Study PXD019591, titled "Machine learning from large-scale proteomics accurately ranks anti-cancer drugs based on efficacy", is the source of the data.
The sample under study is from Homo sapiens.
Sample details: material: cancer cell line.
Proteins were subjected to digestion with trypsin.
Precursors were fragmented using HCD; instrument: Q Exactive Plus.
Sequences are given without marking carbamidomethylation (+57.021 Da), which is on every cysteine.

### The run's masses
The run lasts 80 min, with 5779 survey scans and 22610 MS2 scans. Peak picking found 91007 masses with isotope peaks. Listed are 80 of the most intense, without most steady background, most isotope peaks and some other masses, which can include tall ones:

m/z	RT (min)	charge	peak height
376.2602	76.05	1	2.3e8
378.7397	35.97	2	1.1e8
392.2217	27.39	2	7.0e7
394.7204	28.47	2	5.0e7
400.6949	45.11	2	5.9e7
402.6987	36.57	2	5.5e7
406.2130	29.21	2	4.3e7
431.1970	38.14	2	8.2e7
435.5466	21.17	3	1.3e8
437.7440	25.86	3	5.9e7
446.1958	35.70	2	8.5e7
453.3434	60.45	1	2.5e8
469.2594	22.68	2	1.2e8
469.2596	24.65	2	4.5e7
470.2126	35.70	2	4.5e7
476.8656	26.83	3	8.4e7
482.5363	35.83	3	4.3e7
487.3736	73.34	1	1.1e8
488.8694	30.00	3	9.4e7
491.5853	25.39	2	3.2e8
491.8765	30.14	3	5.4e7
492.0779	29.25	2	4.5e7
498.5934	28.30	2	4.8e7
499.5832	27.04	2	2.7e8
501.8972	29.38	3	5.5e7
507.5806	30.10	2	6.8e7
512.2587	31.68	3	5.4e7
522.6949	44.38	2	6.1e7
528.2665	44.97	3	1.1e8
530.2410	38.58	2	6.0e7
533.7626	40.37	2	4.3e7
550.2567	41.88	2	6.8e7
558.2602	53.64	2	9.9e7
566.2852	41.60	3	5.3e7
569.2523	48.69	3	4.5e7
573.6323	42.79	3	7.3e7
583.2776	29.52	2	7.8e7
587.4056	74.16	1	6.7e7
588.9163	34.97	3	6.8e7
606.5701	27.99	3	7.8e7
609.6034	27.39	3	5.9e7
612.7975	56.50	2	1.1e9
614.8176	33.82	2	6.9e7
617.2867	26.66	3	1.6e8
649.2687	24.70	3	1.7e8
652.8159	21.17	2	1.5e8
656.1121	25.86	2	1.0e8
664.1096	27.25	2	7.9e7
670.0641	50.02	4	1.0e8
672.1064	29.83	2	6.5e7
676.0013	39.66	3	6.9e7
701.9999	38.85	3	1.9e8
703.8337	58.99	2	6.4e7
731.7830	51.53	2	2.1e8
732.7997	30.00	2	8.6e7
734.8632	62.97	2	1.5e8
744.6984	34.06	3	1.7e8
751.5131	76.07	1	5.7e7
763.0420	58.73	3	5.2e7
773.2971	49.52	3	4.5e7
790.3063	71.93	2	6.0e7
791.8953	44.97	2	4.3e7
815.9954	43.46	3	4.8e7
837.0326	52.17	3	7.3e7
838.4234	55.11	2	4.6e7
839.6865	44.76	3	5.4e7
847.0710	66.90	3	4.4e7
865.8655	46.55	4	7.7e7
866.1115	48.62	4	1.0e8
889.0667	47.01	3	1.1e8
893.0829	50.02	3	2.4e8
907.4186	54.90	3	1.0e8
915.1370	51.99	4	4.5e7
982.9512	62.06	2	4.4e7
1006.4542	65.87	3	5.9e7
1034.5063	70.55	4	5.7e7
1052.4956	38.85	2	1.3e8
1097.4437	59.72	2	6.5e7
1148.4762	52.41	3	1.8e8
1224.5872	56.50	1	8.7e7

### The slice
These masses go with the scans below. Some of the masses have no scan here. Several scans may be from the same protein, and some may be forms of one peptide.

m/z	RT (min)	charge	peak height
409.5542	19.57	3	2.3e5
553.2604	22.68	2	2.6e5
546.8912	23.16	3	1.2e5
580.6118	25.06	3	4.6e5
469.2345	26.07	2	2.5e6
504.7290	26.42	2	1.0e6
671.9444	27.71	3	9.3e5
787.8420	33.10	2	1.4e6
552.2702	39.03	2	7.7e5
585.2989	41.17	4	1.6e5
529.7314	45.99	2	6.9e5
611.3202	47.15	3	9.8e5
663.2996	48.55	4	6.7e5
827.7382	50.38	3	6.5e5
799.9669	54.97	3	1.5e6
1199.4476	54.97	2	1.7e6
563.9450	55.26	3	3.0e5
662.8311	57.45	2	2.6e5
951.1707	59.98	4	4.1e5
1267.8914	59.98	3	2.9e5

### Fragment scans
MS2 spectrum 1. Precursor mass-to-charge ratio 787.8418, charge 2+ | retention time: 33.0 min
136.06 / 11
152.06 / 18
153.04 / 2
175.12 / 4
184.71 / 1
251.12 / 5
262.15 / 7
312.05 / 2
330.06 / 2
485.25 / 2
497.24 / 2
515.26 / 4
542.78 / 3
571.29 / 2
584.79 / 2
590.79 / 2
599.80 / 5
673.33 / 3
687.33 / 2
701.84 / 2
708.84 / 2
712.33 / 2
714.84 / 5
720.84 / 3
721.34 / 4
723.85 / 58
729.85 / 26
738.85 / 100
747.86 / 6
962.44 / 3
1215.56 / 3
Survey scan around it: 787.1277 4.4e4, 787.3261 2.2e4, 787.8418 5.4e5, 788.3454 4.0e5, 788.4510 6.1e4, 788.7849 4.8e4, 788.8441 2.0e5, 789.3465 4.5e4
Assigned peaks: 175.12 (y1) | 262.15 (y2) | 962.44 (b10) | 515.26 (y5-H3PO4) | 542.78 (y11-H3PO4²⁺) | 571.29 (y12-H3PO4²⁺) | 599.80 (y13-H3PO4²⁺) | 673.33 (y14-H3PO4²⁺) | 1215.56 (b13-H3PO4) | 251.12 (a2) | 738.85 (prec-H3PO4²⁺)
Candidate: MFGGPGTASRPSS(+79.97)SR [possible, 55%] / MFGGPGTASRPS(+79.97)SSR [unlikely, 35%]
Too few site-determining ions to place the modification firmly.

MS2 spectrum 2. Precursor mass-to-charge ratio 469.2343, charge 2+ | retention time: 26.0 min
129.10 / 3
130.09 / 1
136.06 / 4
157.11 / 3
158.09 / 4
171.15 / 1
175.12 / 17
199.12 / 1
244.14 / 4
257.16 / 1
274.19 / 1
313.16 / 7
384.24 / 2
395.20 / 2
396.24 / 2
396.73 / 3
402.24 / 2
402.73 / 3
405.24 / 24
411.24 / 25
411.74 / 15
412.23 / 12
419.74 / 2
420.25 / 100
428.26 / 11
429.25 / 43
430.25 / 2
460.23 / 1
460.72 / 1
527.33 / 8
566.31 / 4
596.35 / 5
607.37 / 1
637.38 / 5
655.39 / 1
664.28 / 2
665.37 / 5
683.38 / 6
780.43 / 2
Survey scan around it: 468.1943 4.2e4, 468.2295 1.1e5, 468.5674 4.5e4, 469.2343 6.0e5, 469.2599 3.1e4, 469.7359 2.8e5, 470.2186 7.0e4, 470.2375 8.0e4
Assigned peaks: 175.12 (y1) | 274.19 (y2) | 428.26 (y4) | 527.33 (y5) | 244.14 (b2) | 664.28 (b6) | 157.11 (y1-H2O) | 158.09 (y1-NH3) | 257.16 (y2-NH3) | 411.24 (y4-NH3) | 596.35 (y6-H3PO4) | 683.38 (y7-H3PO4) | 313.16 (b3-H3PO4) | 412.23 (b4-H3PO4) | 566.31 (b6-H3PO4) | 665.37 (b7-H3PO4) | 420.25 (prec-H3PO4²⁺) | 460.23 (prec-H2O²⁺) | 460.72 (prec-NH3²⁺)
Candidate: RSS(+79.97)VPGVR [probable, 95%]

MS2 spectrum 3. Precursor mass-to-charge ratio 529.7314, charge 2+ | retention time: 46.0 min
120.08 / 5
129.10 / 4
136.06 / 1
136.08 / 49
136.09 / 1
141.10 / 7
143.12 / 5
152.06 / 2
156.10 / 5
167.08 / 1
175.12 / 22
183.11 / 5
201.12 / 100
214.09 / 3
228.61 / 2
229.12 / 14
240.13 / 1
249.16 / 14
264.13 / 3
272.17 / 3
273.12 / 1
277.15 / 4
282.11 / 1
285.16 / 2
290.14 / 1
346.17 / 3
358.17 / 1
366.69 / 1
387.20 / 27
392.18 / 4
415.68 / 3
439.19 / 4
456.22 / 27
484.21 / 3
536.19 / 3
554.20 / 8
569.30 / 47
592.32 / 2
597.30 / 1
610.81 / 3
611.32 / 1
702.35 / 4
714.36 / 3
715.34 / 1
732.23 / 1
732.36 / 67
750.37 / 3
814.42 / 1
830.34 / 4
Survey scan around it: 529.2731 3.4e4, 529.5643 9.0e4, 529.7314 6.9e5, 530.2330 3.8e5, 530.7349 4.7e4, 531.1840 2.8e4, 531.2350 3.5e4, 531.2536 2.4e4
Assigned peaks: 175.12 (y1) | 290.14 (y2) | 387.20 (y3) | 554.20 (y4) | 830.34 (y6) | 415.68 (y6²⁺) | 229.12 (b2) | 392.18 (b3) | 273.12 (y2-NH3) | 456.22 (y4-H3PO4) | 536.19 (y4-H2O) | 228.61 (y4-H3PO4²⁺) | 569.30 (y5-H3PO4) | 285.16 (y5-H3PO4²⁺) | 732.36 (y6-H3PO4) | 366.69 (y6-H3PO4²⁺) | 201.12 (a2) | 249.16 (IY-CO internal) | 277.15 (IY internal) | 136.08 (immonium Y)
Candidate: DIYLS(+79.97)PDR [probable, 90%]

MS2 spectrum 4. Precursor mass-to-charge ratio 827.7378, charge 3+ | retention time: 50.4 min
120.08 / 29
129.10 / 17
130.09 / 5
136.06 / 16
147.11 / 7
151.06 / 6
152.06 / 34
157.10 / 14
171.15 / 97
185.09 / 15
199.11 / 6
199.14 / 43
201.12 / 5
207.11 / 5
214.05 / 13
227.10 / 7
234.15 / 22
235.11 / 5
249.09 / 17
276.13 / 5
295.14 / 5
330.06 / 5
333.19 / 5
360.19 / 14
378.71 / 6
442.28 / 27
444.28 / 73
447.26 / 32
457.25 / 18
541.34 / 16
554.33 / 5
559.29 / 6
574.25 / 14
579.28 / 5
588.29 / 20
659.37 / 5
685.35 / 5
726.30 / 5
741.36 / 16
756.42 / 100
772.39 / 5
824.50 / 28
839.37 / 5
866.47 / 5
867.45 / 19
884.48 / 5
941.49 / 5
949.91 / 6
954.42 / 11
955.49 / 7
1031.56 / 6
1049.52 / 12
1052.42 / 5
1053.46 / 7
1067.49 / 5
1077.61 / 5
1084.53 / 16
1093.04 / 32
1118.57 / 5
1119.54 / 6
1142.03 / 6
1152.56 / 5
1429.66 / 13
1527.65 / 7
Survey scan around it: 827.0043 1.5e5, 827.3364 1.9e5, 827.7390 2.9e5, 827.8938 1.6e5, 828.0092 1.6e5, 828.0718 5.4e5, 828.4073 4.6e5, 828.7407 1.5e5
Assigned peaks: 147.11 (y1) | 234.15 (y2) | 444.28 (y4) | 659.37 (y6) | 756.42 (y7) | 378.71 (y7²⁺) | 884.48 (y8) | 1031.56 (y9) | 1118.57 (y10) | 1142.03 (y21²⁺) | 199.14 (b2) | 772.39 (b8) | 129.10 (y1-H2O) | 130.09 (y1-NH3) | 554.33 (y5-H2O) | 866.47 (y8-H2O) | 867.45 (y8-NH3) | 941.49 (y18-H3PO4²⁺) | 1049.52 (y20-H3PO4²⁺) | 1093.04 (y21-H3PO4²⁺) | 1152.56 (b12-H3PO4) | 171.15 (a2) | 157.10 (PS-CO internal) | 185.09 (PS internal) | 201.12 (LS internal) | 207.11 (SF-CO internal) | 235.11 (SF internal) | 276.13 (FQ internal) | 120.08 (immonium F)
Candidate: VVSSEGGRPS(+79.97)VDLSFQPSQPLSK [probable, 95%]

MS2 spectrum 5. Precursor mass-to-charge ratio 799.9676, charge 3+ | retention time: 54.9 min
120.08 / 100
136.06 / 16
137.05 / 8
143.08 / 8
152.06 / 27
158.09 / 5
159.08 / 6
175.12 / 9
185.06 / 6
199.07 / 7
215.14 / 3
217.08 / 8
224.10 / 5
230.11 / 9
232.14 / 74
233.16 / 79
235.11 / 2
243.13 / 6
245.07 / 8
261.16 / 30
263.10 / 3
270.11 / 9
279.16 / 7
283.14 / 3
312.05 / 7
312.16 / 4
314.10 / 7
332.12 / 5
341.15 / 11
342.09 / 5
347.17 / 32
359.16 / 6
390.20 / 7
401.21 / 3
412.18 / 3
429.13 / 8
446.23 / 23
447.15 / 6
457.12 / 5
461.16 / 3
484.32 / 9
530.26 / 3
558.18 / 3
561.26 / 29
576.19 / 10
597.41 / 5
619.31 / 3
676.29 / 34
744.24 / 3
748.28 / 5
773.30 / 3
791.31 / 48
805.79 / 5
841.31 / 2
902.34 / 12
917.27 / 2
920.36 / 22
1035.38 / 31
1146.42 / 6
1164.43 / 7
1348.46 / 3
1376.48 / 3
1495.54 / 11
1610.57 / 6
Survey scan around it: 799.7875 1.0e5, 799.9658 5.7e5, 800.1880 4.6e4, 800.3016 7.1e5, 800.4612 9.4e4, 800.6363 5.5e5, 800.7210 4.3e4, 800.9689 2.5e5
Assigned peaks: 175.12 (y1) | 232.14 (y2) | 347.17 (y3) | 446.23 (y4) | 561.26 (y5) | 676.29 (y6) | 791.31 (y7) | 920.36 (y8) | 1035.38 (y9) | 1164.43 (y10) | 261.16 (b2) | 390.20 (b3) | 619.31 (b6) | 158.09 (y1-NH3) | 773.30 (y7-H2O) | 902.34 (y8-H2O) | 1146.42 (y10-H2O) | 1495.54 (y13-H3PO4) | 748.28 (y13-H3PO4²⁺) | 1610.57 (y14-H3PO4) | 805.79 (y14-H3PO4²⁺) | 841.31 (y15-H3PO4²⁺) | 530.26 (b5-H2O) | 233.16 (a2) | 143.08 (AA internal) | 159.08 (SA internal) | 199.07 (ES-H2O internal) | 215.14 (LE-CO internal) | 217.08 (ES internal) | 230.11 (SAA internal) | 235.11 (DF-CO internal) | 243.13 (LE internal) | 245.07 (DE internal) | 263.10 (DF internal) | 120.08 (immonium F)
Candidate: FLESAAADFS(+79.97)DEDEDDDVDGR [confident, 99%]

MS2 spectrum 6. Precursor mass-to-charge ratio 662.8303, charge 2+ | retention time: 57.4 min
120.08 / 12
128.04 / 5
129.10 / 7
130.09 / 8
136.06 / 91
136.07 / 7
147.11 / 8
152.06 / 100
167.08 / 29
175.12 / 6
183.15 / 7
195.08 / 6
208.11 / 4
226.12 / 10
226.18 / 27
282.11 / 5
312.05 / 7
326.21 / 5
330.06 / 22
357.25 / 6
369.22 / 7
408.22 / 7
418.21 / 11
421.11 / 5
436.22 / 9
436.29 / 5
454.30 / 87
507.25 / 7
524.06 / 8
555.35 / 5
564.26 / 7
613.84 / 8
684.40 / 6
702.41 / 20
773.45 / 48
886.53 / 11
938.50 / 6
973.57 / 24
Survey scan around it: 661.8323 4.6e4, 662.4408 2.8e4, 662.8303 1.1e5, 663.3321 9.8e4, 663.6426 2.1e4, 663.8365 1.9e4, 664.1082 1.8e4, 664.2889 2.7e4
Assigned peaks: 147.11 (y1) | 357.25 (y3) | 454.30 (y4) | 555.35 (y5) | 702.41 (y6) | 773.45 (y7) | 886.53 (y8) | 973.57 (y9) | 129.10 (y1-H2O) | 130.09 (y1-NH3) | 436.29 (y4-H2O) | 684.40 (y6-H2O) | 421.11 (b4-H2O) | 613.84 (prec-H3PO4²⁺) | 120.08 (immonium F)
Candidate: SS(+79.97)PSLAFTPPIK [likely, 80%] / S(+79.97)SPSLAFTPPIK [unlikely, 20%]
Too few site-determining ions to place the modification firmly.

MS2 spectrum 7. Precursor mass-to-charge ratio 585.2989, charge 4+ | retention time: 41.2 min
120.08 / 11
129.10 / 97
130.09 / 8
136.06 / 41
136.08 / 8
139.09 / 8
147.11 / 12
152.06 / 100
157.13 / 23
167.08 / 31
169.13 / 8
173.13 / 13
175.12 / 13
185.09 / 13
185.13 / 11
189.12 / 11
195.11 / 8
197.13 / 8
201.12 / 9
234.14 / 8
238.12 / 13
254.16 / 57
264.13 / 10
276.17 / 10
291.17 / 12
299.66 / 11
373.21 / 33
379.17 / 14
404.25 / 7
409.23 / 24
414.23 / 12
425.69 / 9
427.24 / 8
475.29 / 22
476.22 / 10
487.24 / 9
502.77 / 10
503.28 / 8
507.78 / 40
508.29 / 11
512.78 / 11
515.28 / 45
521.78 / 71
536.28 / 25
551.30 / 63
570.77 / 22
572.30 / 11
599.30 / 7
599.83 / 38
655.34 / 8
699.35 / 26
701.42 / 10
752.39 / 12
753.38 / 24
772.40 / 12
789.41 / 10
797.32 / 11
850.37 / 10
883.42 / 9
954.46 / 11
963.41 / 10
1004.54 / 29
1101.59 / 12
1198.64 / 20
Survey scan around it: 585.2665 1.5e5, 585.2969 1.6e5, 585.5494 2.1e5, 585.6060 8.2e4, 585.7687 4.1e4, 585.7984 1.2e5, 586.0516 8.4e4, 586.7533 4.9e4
Assigned peaks: 147.11 (y1) | 234.14 (y2) | 291.17 (y3) | 404.25 (y4) | 475.29 (y5) | 1004.54 (y10) | 502.77 (y10²⁺) | 1101.59 (y11) | 551.30 (y11²⁺) | 1198.64 (y12) | 599.83 (y12²⁺) | 254.16 (b2) | 570.77 (b11²⁺) | 129.10 (y1-H2O) | 130.09 (y1-NH3) | 536.28 (b6-H3PO4) | 521.78 (b11-H3PO4²⁺) | 753.38 (b16-H3PO4²⁺) | 379.17 (PSGH internal) | 476.22 (PSGHP internal) | 120.08 (immonium F)
Candidate: RPS(+79.97)AAAKPSGHPPPGDFIALGSK [probable, 90%] / RPSAAAKPS(+79.97)GHPPPGDFIALGSK [unlikely, 10%]
Too few site-determining ions to place the modification firmly.

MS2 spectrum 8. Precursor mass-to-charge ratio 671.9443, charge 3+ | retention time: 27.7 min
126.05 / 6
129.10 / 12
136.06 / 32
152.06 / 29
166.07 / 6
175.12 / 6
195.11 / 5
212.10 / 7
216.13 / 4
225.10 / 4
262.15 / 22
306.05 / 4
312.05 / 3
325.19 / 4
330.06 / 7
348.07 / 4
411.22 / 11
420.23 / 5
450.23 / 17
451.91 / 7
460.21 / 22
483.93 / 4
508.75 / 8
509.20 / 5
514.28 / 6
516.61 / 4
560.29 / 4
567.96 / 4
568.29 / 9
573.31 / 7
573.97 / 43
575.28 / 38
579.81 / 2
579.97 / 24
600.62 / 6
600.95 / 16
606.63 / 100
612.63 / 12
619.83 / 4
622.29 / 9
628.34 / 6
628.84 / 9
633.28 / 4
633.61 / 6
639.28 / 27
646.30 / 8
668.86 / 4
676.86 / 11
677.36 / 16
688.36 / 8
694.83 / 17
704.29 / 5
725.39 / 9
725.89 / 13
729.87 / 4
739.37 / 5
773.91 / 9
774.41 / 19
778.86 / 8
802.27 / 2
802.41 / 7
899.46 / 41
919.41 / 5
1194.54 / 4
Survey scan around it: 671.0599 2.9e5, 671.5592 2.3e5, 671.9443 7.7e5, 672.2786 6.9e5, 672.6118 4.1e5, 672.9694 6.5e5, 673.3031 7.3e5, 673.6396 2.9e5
Assigned peaks: 175.12 (y1) | 262.15 (y2) | 575.28 (y5) | 688.36 (y6) | 802.41 (y7) | 899.46 (y8) | 450.23 (y8²⁺) | 514.28 (y9²⁺) | 460.21 (y4-H2O) | 509.20 (b8-H3PO4²⁺) | 639.28 (prec-H3PO4³⁺) | 325.19 (PNL internal)
Candidate: S(+79.97)RS(+79.97)NS(+79.97)KSKPNLPSESR [unlikely, 35%] / S(+79.97)RS(+79.97)NSKS(+79.97)KPNLPSESR [unlikely, 25%] / S(+79.97)RSNS(+79.97)KS(+79.97)KPNLPSESR [unlikely, 25%] / SRS(+79.97)NS(+79.97)KS(+79.97)KPNLPSESR [unlikely, 5%]
Too few site-determining ions to place the modification firmly.

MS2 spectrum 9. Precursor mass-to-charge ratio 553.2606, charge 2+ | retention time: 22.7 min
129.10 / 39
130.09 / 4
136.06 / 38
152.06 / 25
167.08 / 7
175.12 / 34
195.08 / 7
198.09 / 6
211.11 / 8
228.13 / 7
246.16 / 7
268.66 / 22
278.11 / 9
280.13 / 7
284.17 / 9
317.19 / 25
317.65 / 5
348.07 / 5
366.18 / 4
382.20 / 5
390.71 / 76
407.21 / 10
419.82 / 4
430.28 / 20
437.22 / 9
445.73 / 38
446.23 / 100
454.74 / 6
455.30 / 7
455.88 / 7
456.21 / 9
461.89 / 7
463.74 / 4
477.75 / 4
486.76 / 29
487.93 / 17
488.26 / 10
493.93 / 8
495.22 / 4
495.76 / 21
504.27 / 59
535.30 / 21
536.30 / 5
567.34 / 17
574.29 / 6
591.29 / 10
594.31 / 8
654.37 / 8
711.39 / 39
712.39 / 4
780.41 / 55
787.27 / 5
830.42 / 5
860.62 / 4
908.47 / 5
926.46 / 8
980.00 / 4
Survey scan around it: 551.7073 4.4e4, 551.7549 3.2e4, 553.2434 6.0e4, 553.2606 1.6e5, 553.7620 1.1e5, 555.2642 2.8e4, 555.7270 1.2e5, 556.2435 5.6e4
Assigned peaks: 175.12 (y1) | 246.16 (y2) | 317.19 (y3) | 430.28 (y4) | 567.34 (y5) | 284.17 (y5²⁺) | 654.37 (y6) | 711.39 (y7) | 228.13 (b2) | 780.41 (y8-H3PO4) | 390.71 (y8-H3PO4²⁺) | 908.47 (y9-H3PO4) | 454.74 (y9-H3PO4²⁺) | 495.22 (y9-NH3²⁺) | 211.11 (b2-NH3) | 504.27 (prec-H3PO4²⁺)
Candidate: VQS(+79.97)GSHLAAR [confident, 99%]

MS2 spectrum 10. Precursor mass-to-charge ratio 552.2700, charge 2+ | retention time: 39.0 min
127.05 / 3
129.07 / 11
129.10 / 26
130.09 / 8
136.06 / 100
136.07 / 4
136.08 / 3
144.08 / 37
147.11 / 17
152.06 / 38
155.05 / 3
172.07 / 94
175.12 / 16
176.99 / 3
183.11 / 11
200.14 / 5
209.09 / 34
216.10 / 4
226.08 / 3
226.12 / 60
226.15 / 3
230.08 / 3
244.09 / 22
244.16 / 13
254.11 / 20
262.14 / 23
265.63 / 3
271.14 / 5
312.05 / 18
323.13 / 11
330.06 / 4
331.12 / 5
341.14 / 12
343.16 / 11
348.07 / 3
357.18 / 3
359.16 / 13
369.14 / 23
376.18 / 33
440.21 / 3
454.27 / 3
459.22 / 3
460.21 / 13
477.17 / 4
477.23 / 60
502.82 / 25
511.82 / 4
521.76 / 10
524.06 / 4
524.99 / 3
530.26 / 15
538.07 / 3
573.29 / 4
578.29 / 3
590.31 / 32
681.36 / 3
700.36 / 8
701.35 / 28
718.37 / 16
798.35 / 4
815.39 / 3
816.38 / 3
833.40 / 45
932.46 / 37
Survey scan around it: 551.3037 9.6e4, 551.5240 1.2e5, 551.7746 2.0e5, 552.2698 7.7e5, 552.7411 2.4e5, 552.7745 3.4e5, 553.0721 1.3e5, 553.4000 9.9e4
Assigned peaks: nothing assigned
Candidate: none found

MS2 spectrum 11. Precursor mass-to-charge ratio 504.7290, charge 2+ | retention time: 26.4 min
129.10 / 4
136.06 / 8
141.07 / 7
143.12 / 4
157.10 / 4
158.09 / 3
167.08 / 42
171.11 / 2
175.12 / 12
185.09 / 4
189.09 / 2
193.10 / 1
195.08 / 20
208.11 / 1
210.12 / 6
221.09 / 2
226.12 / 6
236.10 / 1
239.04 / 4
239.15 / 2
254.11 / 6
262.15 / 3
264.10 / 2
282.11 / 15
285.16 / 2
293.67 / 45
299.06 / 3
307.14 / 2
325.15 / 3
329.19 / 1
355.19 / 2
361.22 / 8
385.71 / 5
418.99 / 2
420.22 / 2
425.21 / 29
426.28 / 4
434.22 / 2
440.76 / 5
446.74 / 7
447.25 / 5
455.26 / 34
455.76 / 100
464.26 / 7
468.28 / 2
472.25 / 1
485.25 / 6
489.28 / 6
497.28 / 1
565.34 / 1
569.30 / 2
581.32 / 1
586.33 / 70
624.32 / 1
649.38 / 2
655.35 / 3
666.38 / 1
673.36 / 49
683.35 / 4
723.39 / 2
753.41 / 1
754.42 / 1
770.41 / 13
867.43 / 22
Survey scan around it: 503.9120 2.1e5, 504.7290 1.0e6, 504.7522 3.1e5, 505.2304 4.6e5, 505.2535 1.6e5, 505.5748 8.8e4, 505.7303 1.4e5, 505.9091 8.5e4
Assigned peaks: 175.12 (y1) | 489.28 (y4) | 586.33 (y5) | 293.67 (y5²⁺) | 673.36 (y6) | 770.41 (y7) | 385.71 (y7²⁺) | 239.04 (b2) | 158.09 (y1-NH3) | 472.25 (y4-NH3) | 569.30 (y5-NH3) | 285.16 (y5-NH3²⁺) | 655.35 (y6-H2O) | 141.07 (b2-H3PO4) | 325.15 (b4-H3PO4)
Candidate: S(+79.97)APSPTNVR [likely, 70%] / S(+79.97)APPSTNVR [unlikely, 5%]
The peaks leave doubt about the order of one residue pair.

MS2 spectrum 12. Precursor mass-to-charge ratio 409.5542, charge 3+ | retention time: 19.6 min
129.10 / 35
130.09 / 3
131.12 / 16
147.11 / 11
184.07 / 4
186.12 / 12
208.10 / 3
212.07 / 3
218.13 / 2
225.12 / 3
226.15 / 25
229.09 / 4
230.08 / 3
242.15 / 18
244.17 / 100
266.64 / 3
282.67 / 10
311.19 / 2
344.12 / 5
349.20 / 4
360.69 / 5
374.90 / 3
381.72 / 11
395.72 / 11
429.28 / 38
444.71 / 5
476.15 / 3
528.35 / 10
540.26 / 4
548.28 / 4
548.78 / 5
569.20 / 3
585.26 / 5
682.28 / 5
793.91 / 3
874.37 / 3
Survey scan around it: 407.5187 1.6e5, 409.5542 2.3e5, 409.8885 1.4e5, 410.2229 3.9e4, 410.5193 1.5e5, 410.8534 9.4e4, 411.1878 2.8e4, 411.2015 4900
Assigned peaks: 147.11 (y1) | 244.17 (y2) | 429.28 (y4) | 528.35 (y5) | 242.15 (b2) | 585.26 (b5) | 129.10 (y1-H2O) | 130.09 (y1-NH3) | 226.15 (y2-H2O) | 548.28 (y10-H2O²⁺) | 548.78 (y10-NH3²⁺) | 225.12 (b2-NH3) | 682.28 (b6-NH3) | 186.12 (GK internal) | 229.09 (NN internal) | 230.08 (ND internal) | 344.12 (NND internal)
Candidate: IQNNDNVGKPK [confident, 99%]

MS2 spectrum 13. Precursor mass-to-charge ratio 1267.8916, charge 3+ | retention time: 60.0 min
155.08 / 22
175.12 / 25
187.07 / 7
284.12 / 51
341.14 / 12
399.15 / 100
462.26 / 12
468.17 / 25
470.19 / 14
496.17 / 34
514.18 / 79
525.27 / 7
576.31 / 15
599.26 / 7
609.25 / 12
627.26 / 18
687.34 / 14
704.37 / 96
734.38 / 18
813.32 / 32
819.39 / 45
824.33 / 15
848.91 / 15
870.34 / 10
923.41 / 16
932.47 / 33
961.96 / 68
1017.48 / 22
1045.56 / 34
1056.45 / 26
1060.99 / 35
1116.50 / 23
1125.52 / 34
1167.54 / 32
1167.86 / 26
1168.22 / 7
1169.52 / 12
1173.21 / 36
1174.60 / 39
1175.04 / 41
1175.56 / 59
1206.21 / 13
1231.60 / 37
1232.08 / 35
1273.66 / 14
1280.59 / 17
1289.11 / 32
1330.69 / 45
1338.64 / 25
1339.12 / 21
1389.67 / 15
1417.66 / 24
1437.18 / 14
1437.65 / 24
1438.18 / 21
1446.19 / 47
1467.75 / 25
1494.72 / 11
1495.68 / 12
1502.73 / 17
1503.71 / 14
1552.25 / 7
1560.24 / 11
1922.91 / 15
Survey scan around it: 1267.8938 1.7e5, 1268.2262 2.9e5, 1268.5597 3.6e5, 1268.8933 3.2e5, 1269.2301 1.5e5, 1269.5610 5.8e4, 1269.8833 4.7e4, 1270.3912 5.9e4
Assigned peaks: 175.12 (y1) | 462.26 (y4) | 576.31 (y5) | 704.37 (y6) | 819.39 (y7) | 932.47 (y8) | 1045.56 (y9) | 1174.60 (y10) | 1273.66 (y11) | 1330.69 (y12) | 1467.75 (y13) | 734.38 (y13²⁺) | 848.91 (y15²⁺) | 1922.91 (y17) | 961.96 (y17²⁺) | 187.07 (b2) | 284.12 (b3) | 341.14 (b4) | 470.19 (b5) | 813.32 (b8) | 870.34 (b9) | 687.34 (y6-NH3) | 1017.48 (y18-H2O²⁺) | 1060.99 (y19-H3PO4²⁺) | 1125.52 (y20-H3PO4²⁺) | 1175.04 (y21-H3PO4²⁺) | 1338.64 (y24-H3PO4²⁺) | 1417.66 (y26-H3PO4²⁺) | 1446.19 (y27-H3PO4²⁺) | 1502.73 (y28-H3PO4²⁺) | 1560.24 (y29-H3PO4²⁺) | 155.08 (PG internal) | 399.15 (DPGE internal) | 514.18 (PGEDD internal) | 627.26 (PGEDDL internal)
Candidate: ADPGEDDLGGTVDIVES(+79.97)EPENDHGVELLDQNSSIR [confident, 99%]

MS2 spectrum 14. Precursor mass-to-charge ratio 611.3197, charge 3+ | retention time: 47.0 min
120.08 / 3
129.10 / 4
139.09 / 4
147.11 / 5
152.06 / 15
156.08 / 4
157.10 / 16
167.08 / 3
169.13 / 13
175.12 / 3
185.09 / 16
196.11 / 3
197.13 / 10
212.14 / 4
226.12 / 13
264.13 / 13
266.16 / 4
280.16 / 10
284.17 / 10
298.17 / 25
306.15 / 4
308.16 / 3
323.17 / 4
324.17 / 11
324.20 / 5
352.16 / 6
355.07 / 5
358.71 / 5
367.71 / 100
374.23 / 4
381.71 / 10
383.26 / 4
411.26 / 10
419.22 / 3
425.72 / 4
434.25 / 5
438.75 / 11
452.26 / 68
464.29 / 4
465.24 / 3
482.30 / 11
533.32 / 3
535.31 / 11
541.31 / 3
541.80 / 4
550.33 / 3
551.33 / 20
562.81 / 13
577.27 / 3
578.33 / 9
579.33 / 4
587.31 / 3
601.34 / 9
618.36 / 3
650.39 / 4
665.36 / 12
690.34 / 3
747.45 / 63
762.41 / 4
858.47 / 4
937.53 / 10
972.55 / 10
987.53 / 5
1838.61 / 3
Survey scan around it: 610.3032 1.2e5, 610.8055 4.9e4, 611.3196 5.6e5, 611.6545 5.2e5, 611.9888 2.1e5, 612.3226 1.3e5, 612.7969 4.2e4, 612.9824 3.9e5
Assigned peaks: 147.11 (y1) | 284.17 (y2) | 452.26 (y4) | 551.33 (y5) | 650.39 (y6) | 747.45 (y7) | 374.23 (y7²⁺) | 972.55 (y9) | 535.31 (y10²⁺) | 185.09 (b2) | 298.17 (b3) | 411.26 (b4) | 482.30 (b5) | 129.10 (y1-H2O) | 266.16 (y2-H2O) | 434.25 (y4-H2O) | 858.47 (y8-NH3) | 167.08 (b2-H2O) | 280.16 (b3-H2O) | 464.29 (b5-H2O) | 665.36 (b8-H3PO4) | 762.41 (b9-H3PO4) | 987.53 (b11-H3PO4) | 157.10 (a2) | 383.26 (a4) | 169.13 (PV-CO internal) | 197.13 (PV internal) | 226.12 (PQ internal) | 306.15 (PAH internal) | 601.34 (PVVPAH internal)
Candidate: SPLLAGGS(+79.97)PPQPVVPAHK [confident, 99%]

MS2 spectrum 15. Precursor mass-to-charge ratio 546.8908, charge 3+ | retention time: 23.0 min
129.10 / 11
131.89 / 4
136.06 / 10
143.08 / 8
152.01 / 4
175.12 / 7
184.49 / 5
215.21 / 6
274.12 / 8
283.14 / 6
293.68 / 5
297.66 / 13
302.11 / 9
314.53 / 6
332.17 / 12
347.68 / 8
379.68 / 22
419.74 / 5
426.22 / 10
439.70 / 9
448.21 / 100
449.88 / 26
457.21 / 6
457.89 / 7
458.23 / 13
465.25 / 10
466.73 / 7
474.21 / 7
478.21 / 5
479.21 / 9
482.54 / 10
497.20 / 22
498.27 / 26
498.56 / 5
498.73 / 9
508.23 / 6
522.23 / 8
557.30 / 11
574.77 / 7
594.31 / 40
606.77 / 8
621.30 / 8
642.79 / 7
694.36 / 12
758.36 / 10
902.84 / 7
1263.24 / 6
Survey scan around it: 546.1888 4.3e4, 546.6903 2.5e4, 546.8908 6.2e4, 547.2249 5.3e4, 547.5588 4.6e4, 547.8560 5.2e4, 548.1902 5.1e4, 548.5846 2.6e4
Assigned peaks: 175.12 (y1) | 522.23 (y4) | 621.30 (y5) | 758.36 (y6) | 379.68 (y6²⁺) | 448.21 (y7²⁺) | 498.73 (y8²⁺) | 606.77 (y10²⁺) | 458.23 (y4-CH4SO) | 557.30 (y5-CH4SO) | 694.36 (y6-CH4SO) | 347.68 (y6-CH4SO²⁺) | 439.70 (y7-NH3²⁺) | 466.73 (y8-CH4SO²⁺) | 574.77 (y10-CH4SO²⁺)
Candidate: S(+79.97)TSATDTHHVEM(+15.99)AR [possible, 55%] / STS(+79.97)ATDTHHVEM(+15.99)AR [unlikely, 25%] / ST(+79.97)SATDTHHVEM(+15.99)AR [unlikely, 20%]
Too few site-determining ions to place the modification firmly.

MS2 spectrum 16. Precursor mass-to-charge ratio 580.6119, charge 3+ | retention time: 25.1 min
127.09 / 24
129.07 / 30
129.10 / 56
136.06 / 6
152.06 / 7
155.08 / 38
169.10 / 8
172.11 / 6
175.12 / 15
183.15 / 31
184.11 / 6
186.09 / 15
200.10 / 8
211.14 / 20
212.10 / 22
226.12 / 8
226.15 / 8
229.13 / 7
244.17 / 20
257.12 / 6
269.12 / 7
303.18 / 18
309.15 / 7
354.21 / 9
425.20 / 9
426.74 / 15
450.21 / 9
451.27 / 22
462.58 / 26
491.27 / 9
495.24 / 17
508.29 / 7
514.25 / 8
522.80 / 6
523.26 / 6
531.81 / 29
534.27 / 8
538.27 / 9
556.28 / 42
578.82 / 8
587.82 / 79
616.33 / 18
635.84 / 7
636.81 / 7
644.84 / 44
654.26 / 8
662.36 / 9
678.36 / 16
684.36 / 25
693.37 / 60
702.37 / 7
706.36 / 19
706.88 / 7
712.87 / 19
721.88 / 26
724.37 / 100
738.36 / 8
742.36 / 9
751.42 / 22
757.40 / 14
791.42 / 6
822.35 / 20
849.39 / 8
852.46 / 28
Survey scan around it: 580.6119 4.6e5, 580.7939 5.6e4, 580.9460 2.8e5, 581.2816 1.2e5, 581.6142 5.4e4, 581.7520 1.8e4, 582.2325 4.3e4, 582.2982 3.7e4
Assigned peaks: 175.12 (y1) | 303.18 (y2) | 654.26 (y5) | 822.35 (y7) | 636.81 (y11²⁺) | 742.36 (y14²⁺) | 514.25 (y15³⁺) | 129.07 (b2) | 200.10 (b3) | 257.12 (b4) | 635.84 (b15²⁺) | 556.28 (y5-H3PO4) | 724.37 (y7-H3PO4) | 426.74 (y8-H3PO4²⁺) | 587.82 (y11-H3PO4²⁺) | 616.33 (y12-H3PO4²⁺) | 644.84 (y13-H3PO4²⁺) | 693.37 (y14-H3PO4²⁺) | 721.88 (y15-H3PO4²⁺) | 757.40 (y16-H3PO4²⁺) | 450.21 (b7-H2O) | 172.11 (a3) | 229.13 (a4) | 127.09 (GP-CO internal) | 155.08 (GP internal) | 169.10 (PA internal) | 186.09 (GAG internal) | 212.10 (GPG internal) | 226.12 (PQ internal) | 226.15 (KP internal) | 269.12 (GPGG internal) | 309.15 (PGGP internal) | 354.21 (PQK internal) | 451.27 (PPQK internal) | 534.27 (PGGPPQ internal)
Candidate: AGAGPGGPPQKPAPSS(+79.97)QR [possible, 60%] / AGAGPGGPPQKPAPS(+79.97)SQR [possible, 40%]
Too few site-determining ions to place the modification firmly.

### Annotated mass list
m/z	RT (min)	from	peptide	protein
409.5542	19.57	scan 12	IQNNDNVGKPK	SRSF4
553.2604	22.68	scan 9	VQS(+79.97)GSHLAAR	CAT
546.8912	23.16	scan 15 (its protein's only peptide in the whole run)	S(+79.97)TSATDTHHVEM(+15.99)AR (site uncertain)	BCKDK (rests on one peptide)
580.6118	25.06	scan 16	AGAGPGGPPQKPAPSS(+79.97)QR (site uncertain)	UTP18
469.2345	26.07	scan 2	RSS(+79.97)VPGVR	VIM
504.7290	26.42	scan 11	S(+79.97)APSPTNVR (uncertain)	-
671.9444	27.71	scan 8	S(+79.97)RS(+79.97)NS(+79.97)KSKPNLPSESR (site uncertain)	SRSF4
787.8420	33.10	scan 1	MFGGPGTASRPSS(+79.97)SR (site uncertain)	VIM
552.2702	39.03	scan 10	no label	-
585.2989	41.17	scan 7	RPS(+79.97)AAAKPSGHPPPGDFIALGSK (site uncertain)	INTS1
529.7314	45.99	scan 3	DIYLS(+79.97)PDR	ZRSR2
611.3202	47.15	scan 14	SPLLAGGS(+79.97)PPQPVVPAHK	NUP35
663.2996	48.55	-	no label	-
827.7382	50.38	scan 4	VVSSEGGRPS(+79.97)VDLSFQPSQPLSK	TSC2
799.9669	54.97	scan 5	FLESAAADFS(+79.97)DEDEDDDVDGR	STRN
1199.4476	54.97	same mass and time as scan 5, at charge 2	FLESAAADFS(+79.97)DEDEDDDVDGR	STRN
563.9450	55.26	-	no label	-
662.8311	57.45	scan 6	SS(+79.97)PSLAFTPPIK (site uncertain)	NUP35
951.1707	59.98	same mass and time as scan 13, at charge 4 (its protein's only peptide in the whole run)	ADPGEDDLGGTVDIVES(+79.97)EPENDHGVELLDQNSSIR	ZFY (or a close relative) (rests on one peptide)
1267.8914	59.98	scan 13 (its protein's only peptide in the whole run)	ADPGEDDLGGTVDIVES(+79.97)EPENDHGVELLDQNSSIR	ZFY (or a close relative) (rests on one peptide)

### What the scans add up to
- Scans 1 and 2: 2 peptides of Vimentin (VIM, P08670). These scans cover residues 14-28 and 71-78 of its 466 residues.
- Scans 6 and 14: 2 peptides of Nucleoporin NUP35 (NUP35, Q8NFH5). These scans cover residues 66-83 and 258-269 of its 326 residues.
- Scans 8 and 12: 2 peptides of Serine/arginine-rich splicing factor 4 (SRSF4, Q08170). These scans cover residues 277-287 and 444-459 of its 494 residues.